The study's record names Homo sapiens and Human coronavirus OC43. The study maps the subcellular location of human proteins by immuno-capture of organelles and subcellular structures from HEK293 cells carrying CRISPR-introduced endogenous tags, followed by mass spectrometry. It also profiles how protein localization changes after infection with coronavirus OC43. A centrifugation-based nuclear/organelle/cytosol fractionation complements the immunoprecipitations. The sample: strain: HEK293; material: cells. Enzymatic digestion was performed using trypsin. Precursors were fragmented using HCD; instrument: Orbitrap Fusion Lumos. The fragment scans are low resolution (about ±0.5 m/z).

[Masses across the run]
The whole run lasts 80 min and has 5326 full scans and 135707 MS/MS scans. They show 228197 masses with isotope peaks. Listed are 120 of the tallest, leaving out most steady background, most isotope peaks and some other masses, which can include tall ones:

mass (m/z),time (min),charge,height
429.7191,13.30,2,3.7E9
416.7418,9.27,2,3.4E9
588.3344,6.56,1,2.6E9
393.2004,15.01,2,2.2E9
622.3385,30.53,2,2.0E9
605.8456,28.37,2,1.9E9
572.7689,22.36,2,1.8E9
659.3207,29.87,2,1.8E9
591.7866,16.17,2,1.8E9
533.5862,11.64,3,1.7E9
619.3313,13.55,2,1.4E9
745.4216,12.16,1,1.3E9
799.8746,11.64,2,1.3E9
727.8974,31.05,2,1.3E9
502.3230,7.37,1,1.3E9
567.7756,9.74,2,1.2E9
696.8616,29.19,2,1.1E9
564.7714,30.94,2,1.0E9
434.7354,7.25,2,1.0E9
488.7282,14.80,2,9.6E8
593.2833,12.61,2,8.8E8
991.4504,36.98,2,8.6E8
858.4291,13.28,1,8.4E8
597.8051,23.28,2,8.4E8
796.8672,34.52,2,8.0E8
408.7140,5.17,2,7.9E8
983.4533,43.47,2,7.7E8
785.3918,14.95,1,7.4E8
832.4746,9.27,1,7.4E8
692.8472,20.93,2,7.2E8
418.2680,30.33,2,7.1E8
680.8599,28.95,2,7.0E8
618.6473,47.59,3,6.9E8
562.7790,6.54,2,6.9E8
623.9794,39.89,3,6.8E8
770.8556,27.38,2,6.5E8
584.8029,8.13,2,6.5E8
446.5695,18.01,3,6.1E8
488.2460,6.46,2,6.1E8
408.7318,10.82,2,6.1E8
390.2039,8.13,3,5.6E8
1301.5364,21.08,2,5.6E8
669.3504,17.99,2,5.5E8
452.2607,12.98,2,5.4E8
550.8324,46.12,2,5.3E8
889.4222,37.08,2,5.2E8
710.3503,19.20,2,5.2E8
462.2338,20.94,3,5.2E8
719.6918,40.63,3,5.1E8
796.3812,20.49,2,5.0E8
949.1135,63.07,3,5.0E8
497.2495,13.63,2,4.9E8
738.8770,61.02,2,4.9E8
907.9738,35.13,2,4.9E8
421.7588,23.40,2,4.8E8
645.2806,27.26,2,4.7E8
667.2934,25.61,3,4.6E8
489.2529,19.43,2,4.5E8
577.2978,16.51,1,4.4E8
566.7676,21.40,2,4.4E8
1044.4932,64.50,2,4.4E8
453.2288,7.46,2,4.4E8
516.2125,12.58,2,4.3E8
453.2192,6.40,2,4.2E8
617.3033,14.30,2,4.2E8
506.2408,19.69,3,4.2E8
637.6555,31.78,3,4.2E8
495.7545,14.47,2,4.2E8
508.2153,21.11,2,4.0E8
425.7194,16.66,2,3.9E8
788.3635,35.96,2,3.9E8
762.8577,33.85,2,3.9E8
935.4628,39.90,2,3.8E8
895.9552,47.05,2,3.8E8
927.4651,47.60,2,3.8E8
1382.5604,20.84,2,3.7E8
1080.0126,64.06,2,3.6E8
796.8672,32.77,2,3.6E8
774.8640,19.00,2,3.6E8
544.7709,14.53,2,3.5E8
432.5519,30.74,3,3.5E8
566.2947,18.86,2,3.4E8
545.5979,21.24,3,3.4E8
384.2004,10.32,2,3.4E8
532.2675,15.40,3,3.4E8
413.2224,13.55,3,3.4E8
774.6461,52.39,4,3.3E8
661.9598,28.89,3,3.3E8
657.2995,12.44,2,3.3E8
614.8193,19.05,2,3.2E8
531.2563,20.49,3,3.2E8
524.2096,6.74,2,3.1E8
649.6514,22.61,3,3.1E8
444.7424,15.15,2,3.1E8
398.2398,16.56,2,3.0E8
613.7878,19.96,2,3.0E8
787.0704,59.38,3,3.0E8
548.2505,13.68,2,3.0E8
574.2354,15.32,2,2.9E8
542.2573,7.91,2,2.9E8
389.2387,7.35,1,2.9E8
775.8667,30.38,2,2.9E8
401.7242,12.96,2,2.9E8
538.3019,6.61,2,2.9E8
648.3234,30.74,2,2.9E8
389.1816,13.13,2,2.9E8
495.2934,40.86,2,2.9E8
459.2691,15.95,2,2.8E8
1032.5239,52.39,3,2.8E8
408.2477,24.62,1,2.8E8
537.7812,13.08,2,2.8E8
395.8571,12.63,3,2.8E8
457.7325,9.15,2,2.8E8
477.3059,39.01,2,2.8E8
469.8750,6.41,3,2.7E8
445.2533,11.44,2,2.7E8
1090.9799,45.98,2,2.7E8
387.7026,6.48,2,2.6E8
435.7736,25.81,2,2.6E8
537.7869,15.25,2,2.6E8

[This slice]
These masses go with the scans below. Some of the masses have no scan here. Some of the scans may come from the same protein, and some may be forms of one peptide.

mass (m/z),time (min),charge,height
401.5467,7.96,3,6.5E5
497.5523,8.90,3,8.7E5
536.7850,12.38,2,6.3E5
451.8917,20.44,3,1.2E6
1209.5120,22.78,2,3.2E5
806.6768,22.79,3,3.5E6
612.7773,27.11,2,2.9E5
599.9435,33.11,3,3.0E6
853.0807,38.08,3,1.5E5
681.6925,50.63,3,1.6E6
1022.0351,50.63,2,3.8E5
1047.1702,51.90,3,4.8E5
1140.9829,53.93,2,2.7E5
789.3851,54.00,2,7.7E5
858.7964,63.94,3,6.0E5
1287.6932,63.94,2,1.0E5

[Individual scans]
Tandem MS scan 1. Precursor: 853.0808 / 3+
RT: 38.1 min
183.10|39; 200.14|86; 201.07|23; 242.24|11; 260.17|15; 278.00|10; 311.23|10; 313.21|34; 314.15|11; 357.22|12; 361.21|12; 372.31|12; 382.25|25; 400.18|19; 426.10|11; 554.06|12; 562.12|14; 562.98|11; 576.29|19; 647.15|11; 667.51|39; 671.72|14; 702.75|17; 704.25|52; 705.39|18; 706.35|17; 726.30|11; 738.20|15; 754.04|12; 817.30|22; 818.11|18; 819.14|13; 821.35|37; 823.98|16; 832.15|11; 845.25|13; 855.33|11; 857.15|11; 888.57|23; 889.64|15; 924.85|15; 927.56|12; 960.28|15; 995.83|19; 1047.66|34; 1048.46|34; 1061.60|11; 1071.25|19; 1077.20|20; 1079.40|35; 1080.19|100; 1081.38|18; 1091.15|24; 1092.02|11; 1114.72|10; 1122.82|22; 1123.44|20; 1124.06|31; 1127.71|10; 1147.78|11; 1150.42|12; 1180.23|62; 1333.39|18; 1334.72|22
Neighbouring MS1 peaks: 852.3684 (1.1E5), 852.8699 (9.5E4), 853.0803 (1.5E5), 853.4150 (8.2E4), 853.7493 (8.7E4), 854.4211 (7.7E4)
Explained peaks: 260.17 y2 | 361.21 y3 | 647.15 y7 | 704.25 y8 | 817.30 y9 | 888.57 y10 | 924.85 y18^2 | 960.28 y19^2 | 995.83 y20^2 | 1079.40 y22^2 | 1123.44 y23^2 | 200.14 b2 | 313.21 b3 | 400.18 b4 | 927.56 b18^2 | 242.24 y2-18 | 183.10 b2-17 | 382.25 b4-18 | 821.35 b10-17 | 705.39 y8 M+1 | 889.64 y10 M+1
Best match: AQLSPAAAAGHC[+57.0215]SWNM[+15.9949]ALGGGTATLK (0.90)

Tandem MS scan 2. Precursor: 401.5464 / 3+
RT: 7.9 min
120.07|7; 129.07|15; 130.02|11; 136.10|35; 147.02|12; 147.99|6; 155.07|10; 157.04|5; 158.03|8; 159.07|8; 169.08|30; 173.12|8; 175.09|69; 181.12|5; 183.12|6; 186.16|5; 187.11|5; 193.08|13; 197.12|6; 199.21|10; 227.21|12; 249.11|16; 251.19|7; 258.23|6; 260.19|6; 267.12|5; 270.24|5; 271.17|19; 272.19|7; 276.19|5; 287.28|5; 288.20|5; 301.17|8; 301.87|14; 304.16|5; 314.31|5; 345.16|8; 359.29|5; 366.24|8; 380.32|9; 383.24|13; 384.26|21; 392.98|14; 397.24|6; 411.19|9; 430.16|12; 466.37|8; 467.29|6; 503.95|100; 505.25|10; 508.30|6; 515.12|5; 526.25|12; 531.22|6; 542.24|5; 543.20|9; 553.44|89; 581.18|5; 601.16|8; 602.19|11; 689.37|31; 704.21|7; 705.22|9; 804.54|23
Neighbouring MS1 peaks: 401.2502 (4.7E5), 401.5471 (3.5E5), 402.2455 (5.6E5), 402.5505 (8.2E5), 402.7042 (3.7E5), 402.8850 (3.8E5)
Explained peaks: 147.02 y1 | 260.19 y2 | 602.19 y6 | 301.87 y6^2 | 271.17 b3 | 136.10 b3^2 | 384.26 b4 | 601.16 b6 | 301.17 b6^2 | 197.12 b2-17 | 366.24 b4-18 | 186.16 a2 | 129.07 a1 or y1-18
Best match: RGGLGC[+57.0215]SPASIK (0.98)

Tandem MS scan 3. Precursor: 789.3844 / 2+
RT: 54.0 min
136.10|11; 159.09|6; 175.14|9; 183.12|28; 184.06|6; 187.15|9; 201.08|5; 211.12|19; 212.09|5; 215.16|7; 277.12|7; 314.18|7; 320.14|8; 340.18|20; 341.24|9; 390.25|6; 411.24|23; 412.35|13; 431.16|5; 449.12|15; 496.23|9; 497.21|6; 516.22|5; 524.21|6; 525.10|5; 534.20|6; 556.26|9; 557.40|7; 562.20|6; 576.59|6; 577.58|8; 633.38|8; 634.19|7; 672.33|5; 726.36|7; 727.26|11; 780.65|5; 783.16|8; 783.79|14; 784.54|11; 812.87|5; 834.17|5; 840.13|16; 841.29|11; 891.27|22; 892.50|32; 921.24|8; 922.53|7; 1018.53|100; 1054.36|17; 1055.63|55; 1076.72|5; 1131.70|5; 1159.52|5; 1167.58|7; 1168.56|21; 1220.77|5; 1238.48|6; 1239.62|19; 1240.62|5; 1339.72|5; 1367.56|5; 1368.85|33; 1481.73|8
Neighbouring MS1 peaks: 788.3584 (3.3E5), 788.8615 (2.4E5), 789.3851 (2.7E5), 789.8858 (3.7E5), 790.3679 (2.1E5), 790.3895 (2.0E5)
Explained peaks: 175.14 y1 | 556.26 y4 | 891.27 y7 | 1054.36 y8 | 1238.48 y10 | 1367.56 y11 | 211.12 b2 | 340.18 b3 | 411.24 b4 | 524.21 b5 | 726.36 b7-18 | 183.12 a2 | 496.23 a5 | 136.10 imm(Y)
Best match: PLEALYGYDYFAR (0.99)

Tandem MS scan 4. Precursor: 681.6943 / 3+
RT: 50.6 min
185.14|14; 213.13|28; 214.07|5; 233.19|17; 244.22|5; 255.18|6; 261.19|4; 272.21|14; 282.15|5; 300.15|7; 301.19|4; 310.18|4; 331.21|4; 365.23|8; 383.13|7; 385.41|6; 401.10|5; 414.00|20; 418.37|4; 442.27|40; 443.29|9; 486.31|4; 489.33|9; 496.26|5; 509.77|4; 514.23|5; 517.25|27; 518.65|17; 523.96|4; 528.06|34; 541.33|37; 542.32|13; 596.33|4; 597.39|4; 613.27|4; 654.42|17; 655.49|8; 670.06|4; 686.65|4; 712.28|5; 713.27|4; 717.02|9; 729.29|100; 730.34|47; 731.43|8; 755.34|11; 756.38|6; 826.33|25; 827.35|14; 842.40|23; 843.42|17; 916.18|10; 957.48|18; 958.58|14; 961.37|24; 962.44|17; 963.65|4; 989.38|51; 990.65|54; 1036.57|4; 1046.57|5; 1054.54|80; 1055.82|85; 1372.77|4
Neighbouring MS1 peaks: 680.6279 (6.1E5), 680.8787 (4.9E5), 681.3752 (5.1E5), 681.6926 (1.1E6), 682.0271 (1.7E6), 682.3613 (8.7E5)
Explained peaks: 272.21 y2 | 442.27 y4 | 541.33 y5 | 654.42 y6 | 755.34 y7 | 842.40 y8 | 957.48 y9 | 1054.54 y10 | 528.06 y10^2 | 517.25 b4 | 729.29 b6 | 365.23 b6^2 | 826.33 b7 | 414.00 b7^2 | 989.38 b8 | 255.18 y2-17 | 1036.57 y10-18 | 518.65 y10-18^2 | 401.10 b3-17 | 596.33 b5-18 | 712.28 b6-17 | 489.33 a4 | 961.37 a8 | 443.29 y4 M+1 | 542.32 y5 M+1 | 655.49 y6 M+1 | 730.34 b6 M+1 | 756.38 y7 M+1 | 827.35 b7 M+1 | 958.58 y9 M+1
Best match: RFNVPDPYPDSTLVGLPR (0.99)

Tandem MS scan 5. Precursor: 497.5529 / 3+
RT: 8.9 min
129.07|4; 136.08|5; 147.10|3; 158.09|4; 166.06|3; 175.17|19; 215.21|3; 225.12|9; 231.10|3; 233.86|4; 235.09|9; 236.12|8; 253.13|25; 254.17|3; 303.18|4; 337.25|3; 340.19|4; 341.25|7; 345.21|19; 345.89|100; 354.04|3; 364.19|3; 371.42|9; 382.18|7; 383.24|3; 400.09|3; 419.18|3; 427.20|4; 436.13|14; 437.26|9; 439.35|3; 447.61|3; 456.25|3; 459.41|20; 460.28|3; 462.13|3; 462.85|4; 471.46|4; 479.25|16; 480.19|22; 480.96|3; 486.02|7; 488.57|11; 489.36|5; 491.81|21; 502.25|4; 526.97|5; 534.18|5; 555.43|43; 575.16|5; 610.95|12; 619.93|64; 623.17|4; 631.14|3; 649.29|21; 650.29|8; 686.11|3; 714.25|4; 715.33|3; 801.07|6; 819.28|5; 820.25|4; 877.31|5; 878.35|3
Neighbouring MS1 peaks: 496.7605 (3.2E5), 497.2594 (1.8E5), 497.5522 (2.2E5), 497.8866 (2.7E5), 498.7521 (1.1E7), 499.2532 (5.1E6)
Explained peaks: 175.17 y1 | 371.42 y3 | 345.89 y5^2 | 526.97 y8^2 | 555.43 y9^2 | 619.93 y10^2 | 459.41 y11^3 | 253.13 b2 | 382.18 b3 | 686.11 b6 | 610.95 y10-18^2 | 235.09 b2-18 | 364.19 b3-18 | 225.12 a2 | 491.81 p-18^3 | 136.08 imm(Y)
Best match: DHEGSC[+57.0215]DYRPVR (0.98)

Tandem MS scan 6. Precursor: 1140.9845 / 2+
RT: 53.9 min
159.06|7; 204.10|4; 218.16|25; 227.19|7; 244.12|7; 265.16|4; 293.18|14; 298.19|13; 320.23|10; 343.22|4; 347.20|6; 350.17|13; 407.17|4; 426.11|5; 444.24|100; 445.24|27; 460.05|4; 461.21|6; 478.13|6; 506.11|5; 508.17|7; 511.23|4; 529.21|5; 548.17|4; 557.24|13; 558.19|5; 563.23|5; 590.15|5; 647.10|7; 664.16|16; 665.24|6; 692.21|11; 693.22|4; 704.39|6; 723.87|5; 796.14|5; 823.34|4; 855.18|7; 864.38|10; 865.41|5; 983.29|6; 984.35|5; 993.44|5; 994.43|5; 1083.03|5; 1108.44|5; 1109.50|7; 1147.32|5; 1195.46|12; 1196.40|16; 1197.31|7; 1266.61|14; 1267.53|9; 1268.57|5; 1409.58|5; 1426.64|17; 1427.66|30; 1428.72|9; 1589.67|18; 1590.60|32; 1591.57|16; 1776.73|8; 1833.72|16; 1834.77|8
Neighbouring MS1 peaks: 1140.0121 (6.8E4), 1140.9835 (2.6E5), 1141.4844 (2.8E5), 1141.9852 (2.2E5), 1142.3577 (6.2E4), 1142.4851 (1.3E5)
Explained peaks: 218.16 y2 | 347.20 y3 | 444.24 y4 | 557.24 y5 | 704.39 y6 | 864.38 y7 | 993.44 y8 | 1108.44 y9 | 1195.46 y10 | 1266.61 y11 | 1426.64 y12 | 1589.67 y13 | 320.23 b3 | 506.11 b5 | 692.21 b6 | 1409.58 y12-17 | 478.13 a5 | 159.06 imm(W) | 445.24 y4 M+1 | 558.19 y5 M+1 | 693.22 b6 M+1 | 865.41 y7 M+1 | 1267.53 y11 M+1
Best match: GVYEGWYC[+57.0215]ASDEC[+57.0215]FLPEAK (0.99)

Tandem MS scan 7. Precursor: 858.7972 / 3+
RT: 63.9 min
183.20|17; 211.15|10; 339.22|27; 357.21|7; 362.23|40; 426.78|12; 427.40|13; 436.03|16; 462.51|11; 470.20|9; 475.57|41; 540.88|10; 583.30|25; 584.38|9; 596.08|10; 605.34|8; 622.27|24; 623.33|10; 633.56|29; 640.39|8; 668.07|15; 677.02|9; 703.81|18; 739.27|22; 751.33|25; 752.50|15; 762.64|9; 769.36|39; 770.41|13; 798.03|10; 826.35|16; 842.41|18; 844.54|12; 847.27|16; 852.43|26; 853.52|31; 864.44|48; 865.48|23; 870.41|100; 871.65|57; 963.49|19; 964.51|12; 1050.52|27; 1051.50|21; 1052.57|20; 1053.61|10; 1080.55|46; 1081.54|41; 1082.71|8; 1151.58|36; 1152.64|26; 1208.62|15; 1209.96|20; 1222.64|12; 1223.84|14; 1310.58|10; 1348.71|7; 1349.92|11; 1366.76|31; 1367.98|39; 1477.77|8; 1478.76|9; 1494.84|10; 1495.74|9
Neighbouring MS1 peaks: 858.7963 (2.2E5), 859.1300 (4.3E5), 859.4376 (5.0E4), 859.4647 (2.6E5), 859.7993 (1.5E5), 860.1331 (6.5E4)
Explained peaks: 362.23 y3 | 622.27 y5 | 751.33 y6 | 864.44 y7 | 963.49 y8 | 1050.52 y9 | 1151.58 y10 | 1222.64 y11 | 1366.76 y13 | 1494.84 y14 | 1209.96 y23^2 | 357.21 b3 | 470.20 b4 | 583.30 b5 | 640.39 b6 | 769.36 b7 | 870.41 b8 | 436.03 b8^2 | 1080.55 b10 | 540.88 b10^2 | 1208.62 b11 | 633.56 b12^2 | 677.02 b13^2 | 1348.71 y13-18 | 211.15 b2-17 | 339.22 b3-18 | 852.43 b8-18 | 842.41 a8 | 703.81 b14-17^2 or b14-18^2 | 584.38 b5 M+1 | 752.50 y6 M+1 | 770.41 b7 M+1 | 865.48 y7 M+1 | 964.51 y8 M+1 | 1051.50 y9 M+1 | 1152.64 y10 M+1 | 1495.74 y14 M+1
Best match: RAELLGETPIQGSATSVLEFLSQK (0.99)

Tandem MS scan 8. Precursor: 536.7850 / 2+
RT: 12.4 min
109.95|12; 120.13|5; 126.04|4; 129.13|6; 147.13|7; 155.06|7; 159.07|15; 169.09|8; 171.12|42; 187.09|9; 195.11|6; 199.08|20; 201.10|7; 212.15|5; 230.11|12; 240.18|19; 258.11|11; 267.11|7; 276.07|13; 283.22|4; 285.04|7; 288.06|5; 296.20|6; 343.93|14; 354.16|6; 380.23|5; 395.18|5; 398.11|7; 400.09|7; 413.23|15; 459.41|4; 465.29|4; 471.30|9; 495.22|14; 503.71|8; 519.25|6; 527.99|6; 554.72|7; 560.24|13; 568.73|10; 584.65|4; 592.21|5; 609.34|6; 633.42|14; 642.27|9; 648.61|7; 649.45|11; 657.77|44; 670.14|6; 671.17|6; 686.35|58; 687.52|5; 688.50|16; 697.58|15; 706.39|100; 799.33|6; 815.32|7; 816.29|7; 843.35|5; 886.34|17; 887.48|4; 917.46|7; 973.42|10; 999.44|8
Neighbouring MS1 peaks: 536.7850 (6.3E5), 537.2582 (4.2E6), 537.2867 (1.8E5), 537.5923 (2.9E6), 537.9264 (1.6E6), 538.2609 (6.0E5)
Explained peaks: 147.13 y1 | 686.35 y7 | 343.93 y7^2 | 815.32 y8 | 886.34 y9 | 973.42 y10 | 187.09 b2 | 258.11 b3 | 129.13 y1-18 | 400.09 y4-17 | 471.30 y5-17 | 169.09 b2-18 | 240.18 b3-18 | 159.07 a2 | 230.11 a3 | 799.33 a9 | 687.52 y7 M+1 | 887.48 y9 M+1
Best match: VSAEPTANGVK (0.80)

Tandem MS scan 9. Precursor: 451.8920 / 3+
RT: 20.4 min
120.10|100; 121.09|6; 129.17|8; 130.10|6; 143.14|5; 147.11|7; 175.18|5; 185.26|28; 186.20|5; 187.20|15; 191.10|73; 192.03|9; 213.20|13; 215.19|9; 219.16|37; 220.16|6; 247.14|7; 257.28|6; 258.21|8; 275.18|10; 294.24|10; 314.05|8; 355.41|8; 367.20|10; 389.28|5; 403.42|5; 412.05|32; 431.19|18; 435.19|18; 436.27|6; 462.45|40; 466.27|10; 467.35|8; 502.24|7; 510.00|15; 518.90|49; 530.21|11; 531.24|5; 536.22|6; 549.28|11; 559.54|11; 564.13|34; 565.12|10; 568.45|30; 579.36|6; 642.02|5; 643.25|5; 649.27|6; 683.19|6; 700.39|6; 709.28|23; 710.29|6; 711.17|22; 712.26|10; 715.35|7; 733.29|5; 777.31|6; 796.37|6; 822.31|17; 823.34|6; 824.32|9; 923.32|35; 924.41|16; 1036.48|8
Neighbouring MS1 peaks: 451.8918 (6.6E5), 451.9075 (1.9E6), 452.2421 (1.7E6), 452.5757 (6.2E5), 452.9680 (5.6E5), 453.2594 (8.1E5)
Explained peaks: 147.11 y1 | 294.24 y2 | 431.19 y3 | 530.21 y4 | 643.25 y5 | 215.19 y5^3 | 435.19 b3 | 564.13 b4 | 711.17 b5 | 824.32 b6 | 923.32 b7 | 462.45 b7^2 | 536.22 a4 | 120.10 imm(F) | 436.27 b3 M+1 | 531.24 y4 M+1 | 565.12 b4 M+1 | 712.26 b5 M+1 | 924.41 b7 M+1
Best match: RYDEFLVHM[+15.9949]K (0.99)

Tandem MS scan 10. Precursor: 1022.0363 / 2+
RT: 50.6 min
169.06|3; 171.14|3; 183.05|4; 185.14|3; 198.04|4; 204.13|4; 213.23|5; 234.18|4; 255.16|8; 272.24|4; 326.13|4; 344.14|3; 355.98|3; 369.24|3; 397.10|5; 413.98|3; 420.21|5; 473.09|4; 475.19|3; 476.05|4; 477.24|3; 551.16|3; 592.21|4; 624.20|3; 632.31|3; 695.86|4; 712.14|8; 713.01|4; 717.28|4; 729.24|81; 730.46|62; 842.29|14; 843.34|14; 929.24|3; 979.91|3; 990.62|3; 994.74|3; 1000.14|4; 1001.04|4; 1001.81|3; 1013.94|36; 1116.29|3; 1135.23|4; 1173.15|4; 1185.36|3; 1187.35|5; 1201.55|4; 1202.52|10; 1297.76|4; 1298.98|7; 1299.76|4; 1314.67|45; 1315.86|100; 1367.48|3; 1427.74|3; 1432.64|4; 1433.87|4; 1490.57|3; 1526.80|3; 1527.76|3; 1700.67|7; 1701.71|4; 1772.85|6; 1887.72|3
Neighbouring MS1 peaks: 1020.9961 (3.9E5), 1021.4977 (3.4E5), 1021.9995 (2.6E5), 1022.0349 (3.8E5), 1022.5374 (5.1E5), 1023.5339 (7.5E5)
Same neutral mass as scan 4, in a different charge state and at about the same time. The peaks in common include that scan's b6, y2 and y8.
Explained peaks: 272.24 y2 | 842.29 y8 | 1314.67 y12 | 1526.80 y14 | 729.24 b6 | 1201.55 b10 | 255.16 y2-17 | 1297.76 y12-17 | 712.14 b6-17 | 1013.94 p-17^2 | 713.01 b6-17 M+1 | 1527.76 y14 M+1
Best match: RFNVPDPYPDSTLVGLPR (0.60)

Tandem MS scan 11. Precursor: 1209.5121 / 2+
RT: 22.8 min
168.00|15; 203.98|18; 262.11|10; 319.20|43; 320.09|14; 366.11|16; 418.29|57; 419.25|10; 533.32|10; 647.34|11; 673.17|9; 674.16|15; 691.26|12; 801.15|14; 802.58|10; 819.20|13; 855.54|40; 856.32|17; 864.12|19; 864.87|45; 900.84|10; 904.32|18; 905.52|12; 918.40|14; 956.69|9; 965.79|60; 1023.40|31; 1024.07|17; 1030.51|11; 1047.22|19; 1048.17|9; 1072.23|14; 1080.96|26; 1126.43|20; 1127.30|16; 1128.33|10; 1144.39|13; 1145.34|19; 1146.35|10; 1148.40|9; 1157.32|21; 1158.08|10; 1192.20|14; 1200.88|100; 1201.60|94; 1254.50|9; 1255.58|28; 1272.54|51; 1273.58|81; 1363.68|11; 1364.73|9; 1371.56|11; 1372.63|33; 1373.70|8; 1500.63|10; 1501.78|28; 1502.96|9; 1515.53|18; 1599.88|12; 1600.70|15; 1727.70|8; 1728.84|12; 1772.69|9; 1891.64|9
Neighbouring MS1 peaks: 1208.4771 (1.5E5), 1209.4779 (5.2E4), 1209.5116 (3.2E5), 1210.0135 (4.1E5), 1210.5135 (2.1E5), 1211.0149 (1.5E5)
Explained peaks: 262.11 y2 | 319.20 y3 | 418.29 y4 | 533.32 y5 | 647.34 y6 | 904.32 y8 | 1272.54 y11 | 1371.56 y12 | 1500.63 y13 | 1599.88 y14 | 1727.70 y15 | 864.87 y15^2 | 965.79 y17^2 | 1023.40 y18^2 | 1145.34 y20^2 | 691.26 b6 | 819.20 b7 | 918.40 b8 | 1047.22 b9 | 1254.50 y11-18 | 1255.58 y11-17 | 855.54 y15-18^2 | 673.17 b6-18 | 801.15 b7-18 | 1030.51 b9-17 | 1200.88 p-18^2 | 419.25 y4 M+1 | 1048.17 b9 M+1 | 1600.70 y14 M+1
Best match: EEDDSDQVEVPRDQENDVGDK (0.99)

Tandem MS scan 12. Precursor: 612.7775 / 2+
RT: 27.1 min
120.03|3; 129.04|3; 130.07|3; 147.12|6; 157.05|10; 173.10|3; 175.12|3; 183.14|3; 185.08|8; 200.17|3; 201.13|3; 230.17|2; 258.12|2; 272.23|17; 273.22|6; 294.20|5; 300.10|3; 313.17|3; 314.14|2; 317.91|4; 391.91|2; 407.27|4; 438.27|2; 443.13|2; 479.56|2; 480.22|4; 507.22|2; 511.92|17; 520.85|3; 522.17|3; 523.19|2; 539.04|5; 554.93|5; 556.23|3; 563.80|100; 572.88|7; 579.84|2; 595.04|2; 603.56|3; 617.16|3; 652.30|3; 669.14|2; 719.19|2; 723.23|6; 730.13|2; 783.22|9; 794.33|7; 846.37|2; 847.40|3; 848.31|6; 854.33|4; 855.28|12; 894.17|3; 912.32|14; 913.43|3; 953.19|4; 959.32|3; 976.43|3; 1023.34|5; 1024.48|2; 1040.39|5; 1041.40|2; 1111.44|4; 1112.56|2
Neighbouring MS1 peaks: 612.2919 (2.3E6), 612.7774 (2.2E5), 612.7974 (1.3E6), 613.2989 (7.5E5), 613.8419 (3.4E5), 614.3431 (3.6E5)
Explained peaks: 652.30 y5 | 723.23 y6 | 794.33 y7 | 511.92 y9^2 | 317.91 b3 | 157.05 y1-18 | 185.08 b2-18 | 300.10 b3-18 | 120.03 imm(F)
Best match: DSDLAAESNFR (0.90)

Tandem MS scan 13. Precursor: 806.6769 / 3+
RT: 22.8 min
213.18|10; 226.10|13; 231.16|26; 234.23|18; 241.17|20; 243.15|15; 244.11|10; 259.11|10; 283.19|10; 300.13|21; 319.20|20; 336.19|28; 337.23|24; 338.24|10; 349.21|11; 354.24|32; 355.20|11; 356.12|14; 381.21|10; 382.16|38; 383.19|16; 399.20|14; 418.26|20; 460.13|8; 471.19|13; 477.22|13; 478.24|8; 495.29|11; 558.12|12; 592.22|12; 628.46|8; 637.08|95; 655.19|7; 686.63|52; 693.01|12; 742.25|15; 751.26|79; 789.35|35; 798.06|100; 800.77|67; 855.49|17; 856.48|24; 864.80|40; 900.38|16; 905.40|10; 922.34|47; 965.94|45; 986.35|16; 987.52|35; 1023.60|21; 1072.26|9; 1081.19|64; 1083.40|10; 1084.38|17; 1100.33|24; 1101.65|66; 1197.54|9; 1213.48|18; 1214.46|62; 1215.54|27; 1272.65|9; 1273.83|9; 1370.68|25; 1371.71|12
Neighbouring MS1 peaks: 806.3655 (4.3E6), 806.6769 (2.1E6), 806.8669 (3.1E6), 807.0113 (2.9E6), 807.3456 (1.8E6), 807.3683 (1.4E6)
Same neutral mass as scan 11, at another charge and at about the same time. Shared peaks include that scan's y3, y4, y11, y15^2 and y17^2.
Explained peaks: 319.20 y3 | 418.26 y4 | 1272.65 y11 | 637.08 y11^2 | 686.63 y12^2 | 751.26 y13^2 | 864.80 y15^2 | 922.34 y16^2 | 965.94 y17^2 | 259.11 b2 | 241.17 b2-18 | 356.12 b3-18 | 471.19 b4-18 | 558.12 b5-18 | 900.38 b8-18 | 231.16 a2
Best match: EEDDSDQVEVPRDQENDVGDK (0.99)

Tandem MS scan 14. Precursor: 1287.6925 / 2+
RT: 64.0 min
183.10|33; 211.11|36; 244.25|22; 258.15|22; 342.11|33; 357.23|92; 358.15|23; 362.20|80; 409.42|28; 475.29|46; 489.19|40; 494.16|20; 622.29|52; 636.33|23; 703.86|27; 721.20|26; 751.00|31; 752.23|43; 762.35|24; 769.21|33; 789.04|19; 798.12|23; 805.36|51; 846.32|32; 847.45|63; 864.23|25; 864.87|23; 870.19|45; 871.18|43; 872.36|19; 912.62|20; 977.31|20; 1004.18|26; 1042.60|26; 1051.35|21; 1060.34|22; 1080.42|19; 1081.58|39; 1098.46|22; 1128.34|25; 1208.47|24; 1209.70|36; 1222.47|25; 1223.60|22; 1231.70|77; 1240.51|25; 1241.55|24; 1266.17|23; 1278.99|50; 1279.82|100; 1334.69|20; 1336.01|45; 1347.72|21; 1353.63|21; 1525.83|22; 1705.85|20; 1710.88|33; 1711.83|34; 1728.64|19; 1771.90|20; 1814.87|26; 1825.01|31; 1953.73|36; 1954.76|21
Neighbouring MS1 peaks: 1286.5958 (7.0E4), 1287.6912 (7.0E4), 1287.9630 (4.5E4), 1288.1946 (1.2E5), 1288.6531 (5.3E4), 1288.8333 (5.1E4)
Same neutral mass as scan 7, at another charge and at about the same time. Shared peaks include scan 7's b8, b10, b11, y3, y5, y7, y11 and y23^2.
Explained peaks: 362.20 y3 | 475.29 y4 | 622.29 y5 | 864.23 y7 | 1222.47 y11 | 1209.70 y23^2 | 357.23 b3 | 769.21 b7 | 870.19 b8 | 1080.42 b10 | 1208.47 b11 | 1710.88 b17 | 912.62 b18^2 | 977.31 b19^2 | 258.15 y2-17 | 211.11 b2-17 | 752.23 b7-17 | 1334.69 b13-18 | 1278.99 p-18^2 | 358.15 b3 M+1 | 1223.60 y11 M+1 | 1711.83 b17 M+1
Best match: RAELLGETPIQGSATSVLEFLSQK (0.99)

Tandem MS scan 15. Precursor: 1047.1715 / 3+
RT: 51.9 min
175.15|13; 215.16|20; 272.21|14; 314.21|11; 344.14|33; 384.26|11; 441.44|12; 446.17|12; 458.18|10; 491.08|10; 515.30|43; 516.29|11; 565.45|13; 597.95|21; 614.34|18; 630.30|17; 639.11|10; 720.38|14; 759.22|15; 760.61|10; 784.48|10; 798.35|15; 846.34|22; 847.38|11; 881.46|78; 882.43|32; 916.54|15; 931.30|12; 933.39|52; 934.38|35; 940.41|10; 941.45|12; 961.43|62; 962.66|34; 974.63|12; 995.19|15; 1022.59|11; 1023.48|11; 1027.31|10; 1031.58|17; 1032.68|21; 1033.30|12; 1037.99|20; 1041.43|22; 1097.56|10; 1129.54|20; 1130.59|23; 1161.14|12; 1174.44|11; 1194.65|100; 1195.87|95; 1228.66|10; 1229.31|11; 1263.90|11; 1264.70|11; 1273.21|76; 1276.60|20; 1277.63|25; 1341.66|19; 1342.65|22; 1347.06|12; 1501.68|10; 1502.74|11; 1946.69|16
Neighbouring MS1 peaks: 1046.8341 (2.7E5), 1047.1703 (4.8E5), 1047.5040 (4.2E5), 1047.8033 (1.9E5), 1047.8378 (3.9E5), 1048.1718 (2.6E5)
Explained peaks: 175.15 y1 | 458.18 y4 | 515.30 y5 | 614.34 y6 | 784.48 y8 | 881.46 y9 | 441.44 y9^2 | 1097.56 y11 | 1194.65 y12 | 597.95 y12^2 | 1341.66 y13 | 1501.68 y14 | 384.26 b3 | 798.35 b7 | 961.43 b8 | 1129.54 b10 | 565.45 b10^2 | 1276.60 b11 | 639.11 b11^2 | 1263.90 b22^2 | 344.14 y3-17 | 1032.68 y19-18^2 | 1277.63 y23-18^2 | 516.29 y5 M+1 | 882.43 y9 M+1
Best match: RINPSETYPAFC[+57.0215]TTC[+57.0215]FPSEPGLVGPSVR (0.99)

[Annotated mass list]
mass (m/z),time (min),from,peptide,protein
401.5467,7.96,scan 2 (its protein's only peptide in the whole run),RGGLGC[+57.0215]SPASIK,MAGEA11 (rests on one peptide)
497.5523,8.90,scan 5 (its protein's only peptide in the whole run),DHEGSC[+57.0215]DYRPVR,TRAF7 (rests on one peptide)
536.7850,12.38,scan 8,VSAEPTANGVK (uncertain),-
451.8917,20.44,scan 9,RYDEFLVHM[+15.9949]K,GPATCH1
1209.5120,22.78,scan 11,EEDDSDQVEVPRDQENDVGDK,GPATCH1
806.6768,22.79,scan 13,EEDDSDQVEVPRDQENDVGDK,GPATCH1
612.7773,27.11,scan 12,DSDLAAESNFR,HOXB7
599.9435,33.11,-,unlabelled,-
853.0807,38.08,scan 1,AQLSPAAAAGHC[+57.0215]SWNM[+15.9949]ALGGGTATLK,GPATCH1
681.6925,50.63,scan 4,RFNVPDPYPDSTLVGLPR,GPATCH1
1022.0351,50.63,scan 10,RFNVPDPYPDSTLVGLPR (uncertain),"GPATCH1, if the peptide is right"
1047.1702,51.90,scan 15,RINPSETYPAFC[+57.0215]TTC[+57.0215]FPSEPGLVGPSVR,MARS2
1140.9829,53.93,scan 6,GVYEGWYC[+57.0215]ASDEC[+57.0215]FLPEAK,MARS2
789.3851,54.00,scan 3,PLEALYGYDYFAR,BPHL
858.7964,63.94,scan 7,RAELLGETPIQGSATSVLEFLSQK,GPATCH1
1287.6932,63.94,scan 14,RAELLGETPIQGSATSVLEFLSQK,GPATCH1

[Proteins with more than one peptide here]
- Scans 1, 4, 7, 9, 11, 13 and 14: 5 peptides of G patch domain-containing protein 1 (GPATCH1, Q9BRR8). These scans cover residues 418-441, 474-499, 515-524, 574-594 and 622-639 of its 931 residues. Scan 10 may belong here too.
- Scans 6 and 15: 2 peptides of Methionine--tRNA ligase, mitochondrial (MARS2, Q96GW9). These scans cover residues 163-181 and 414-441 of its 593 residues.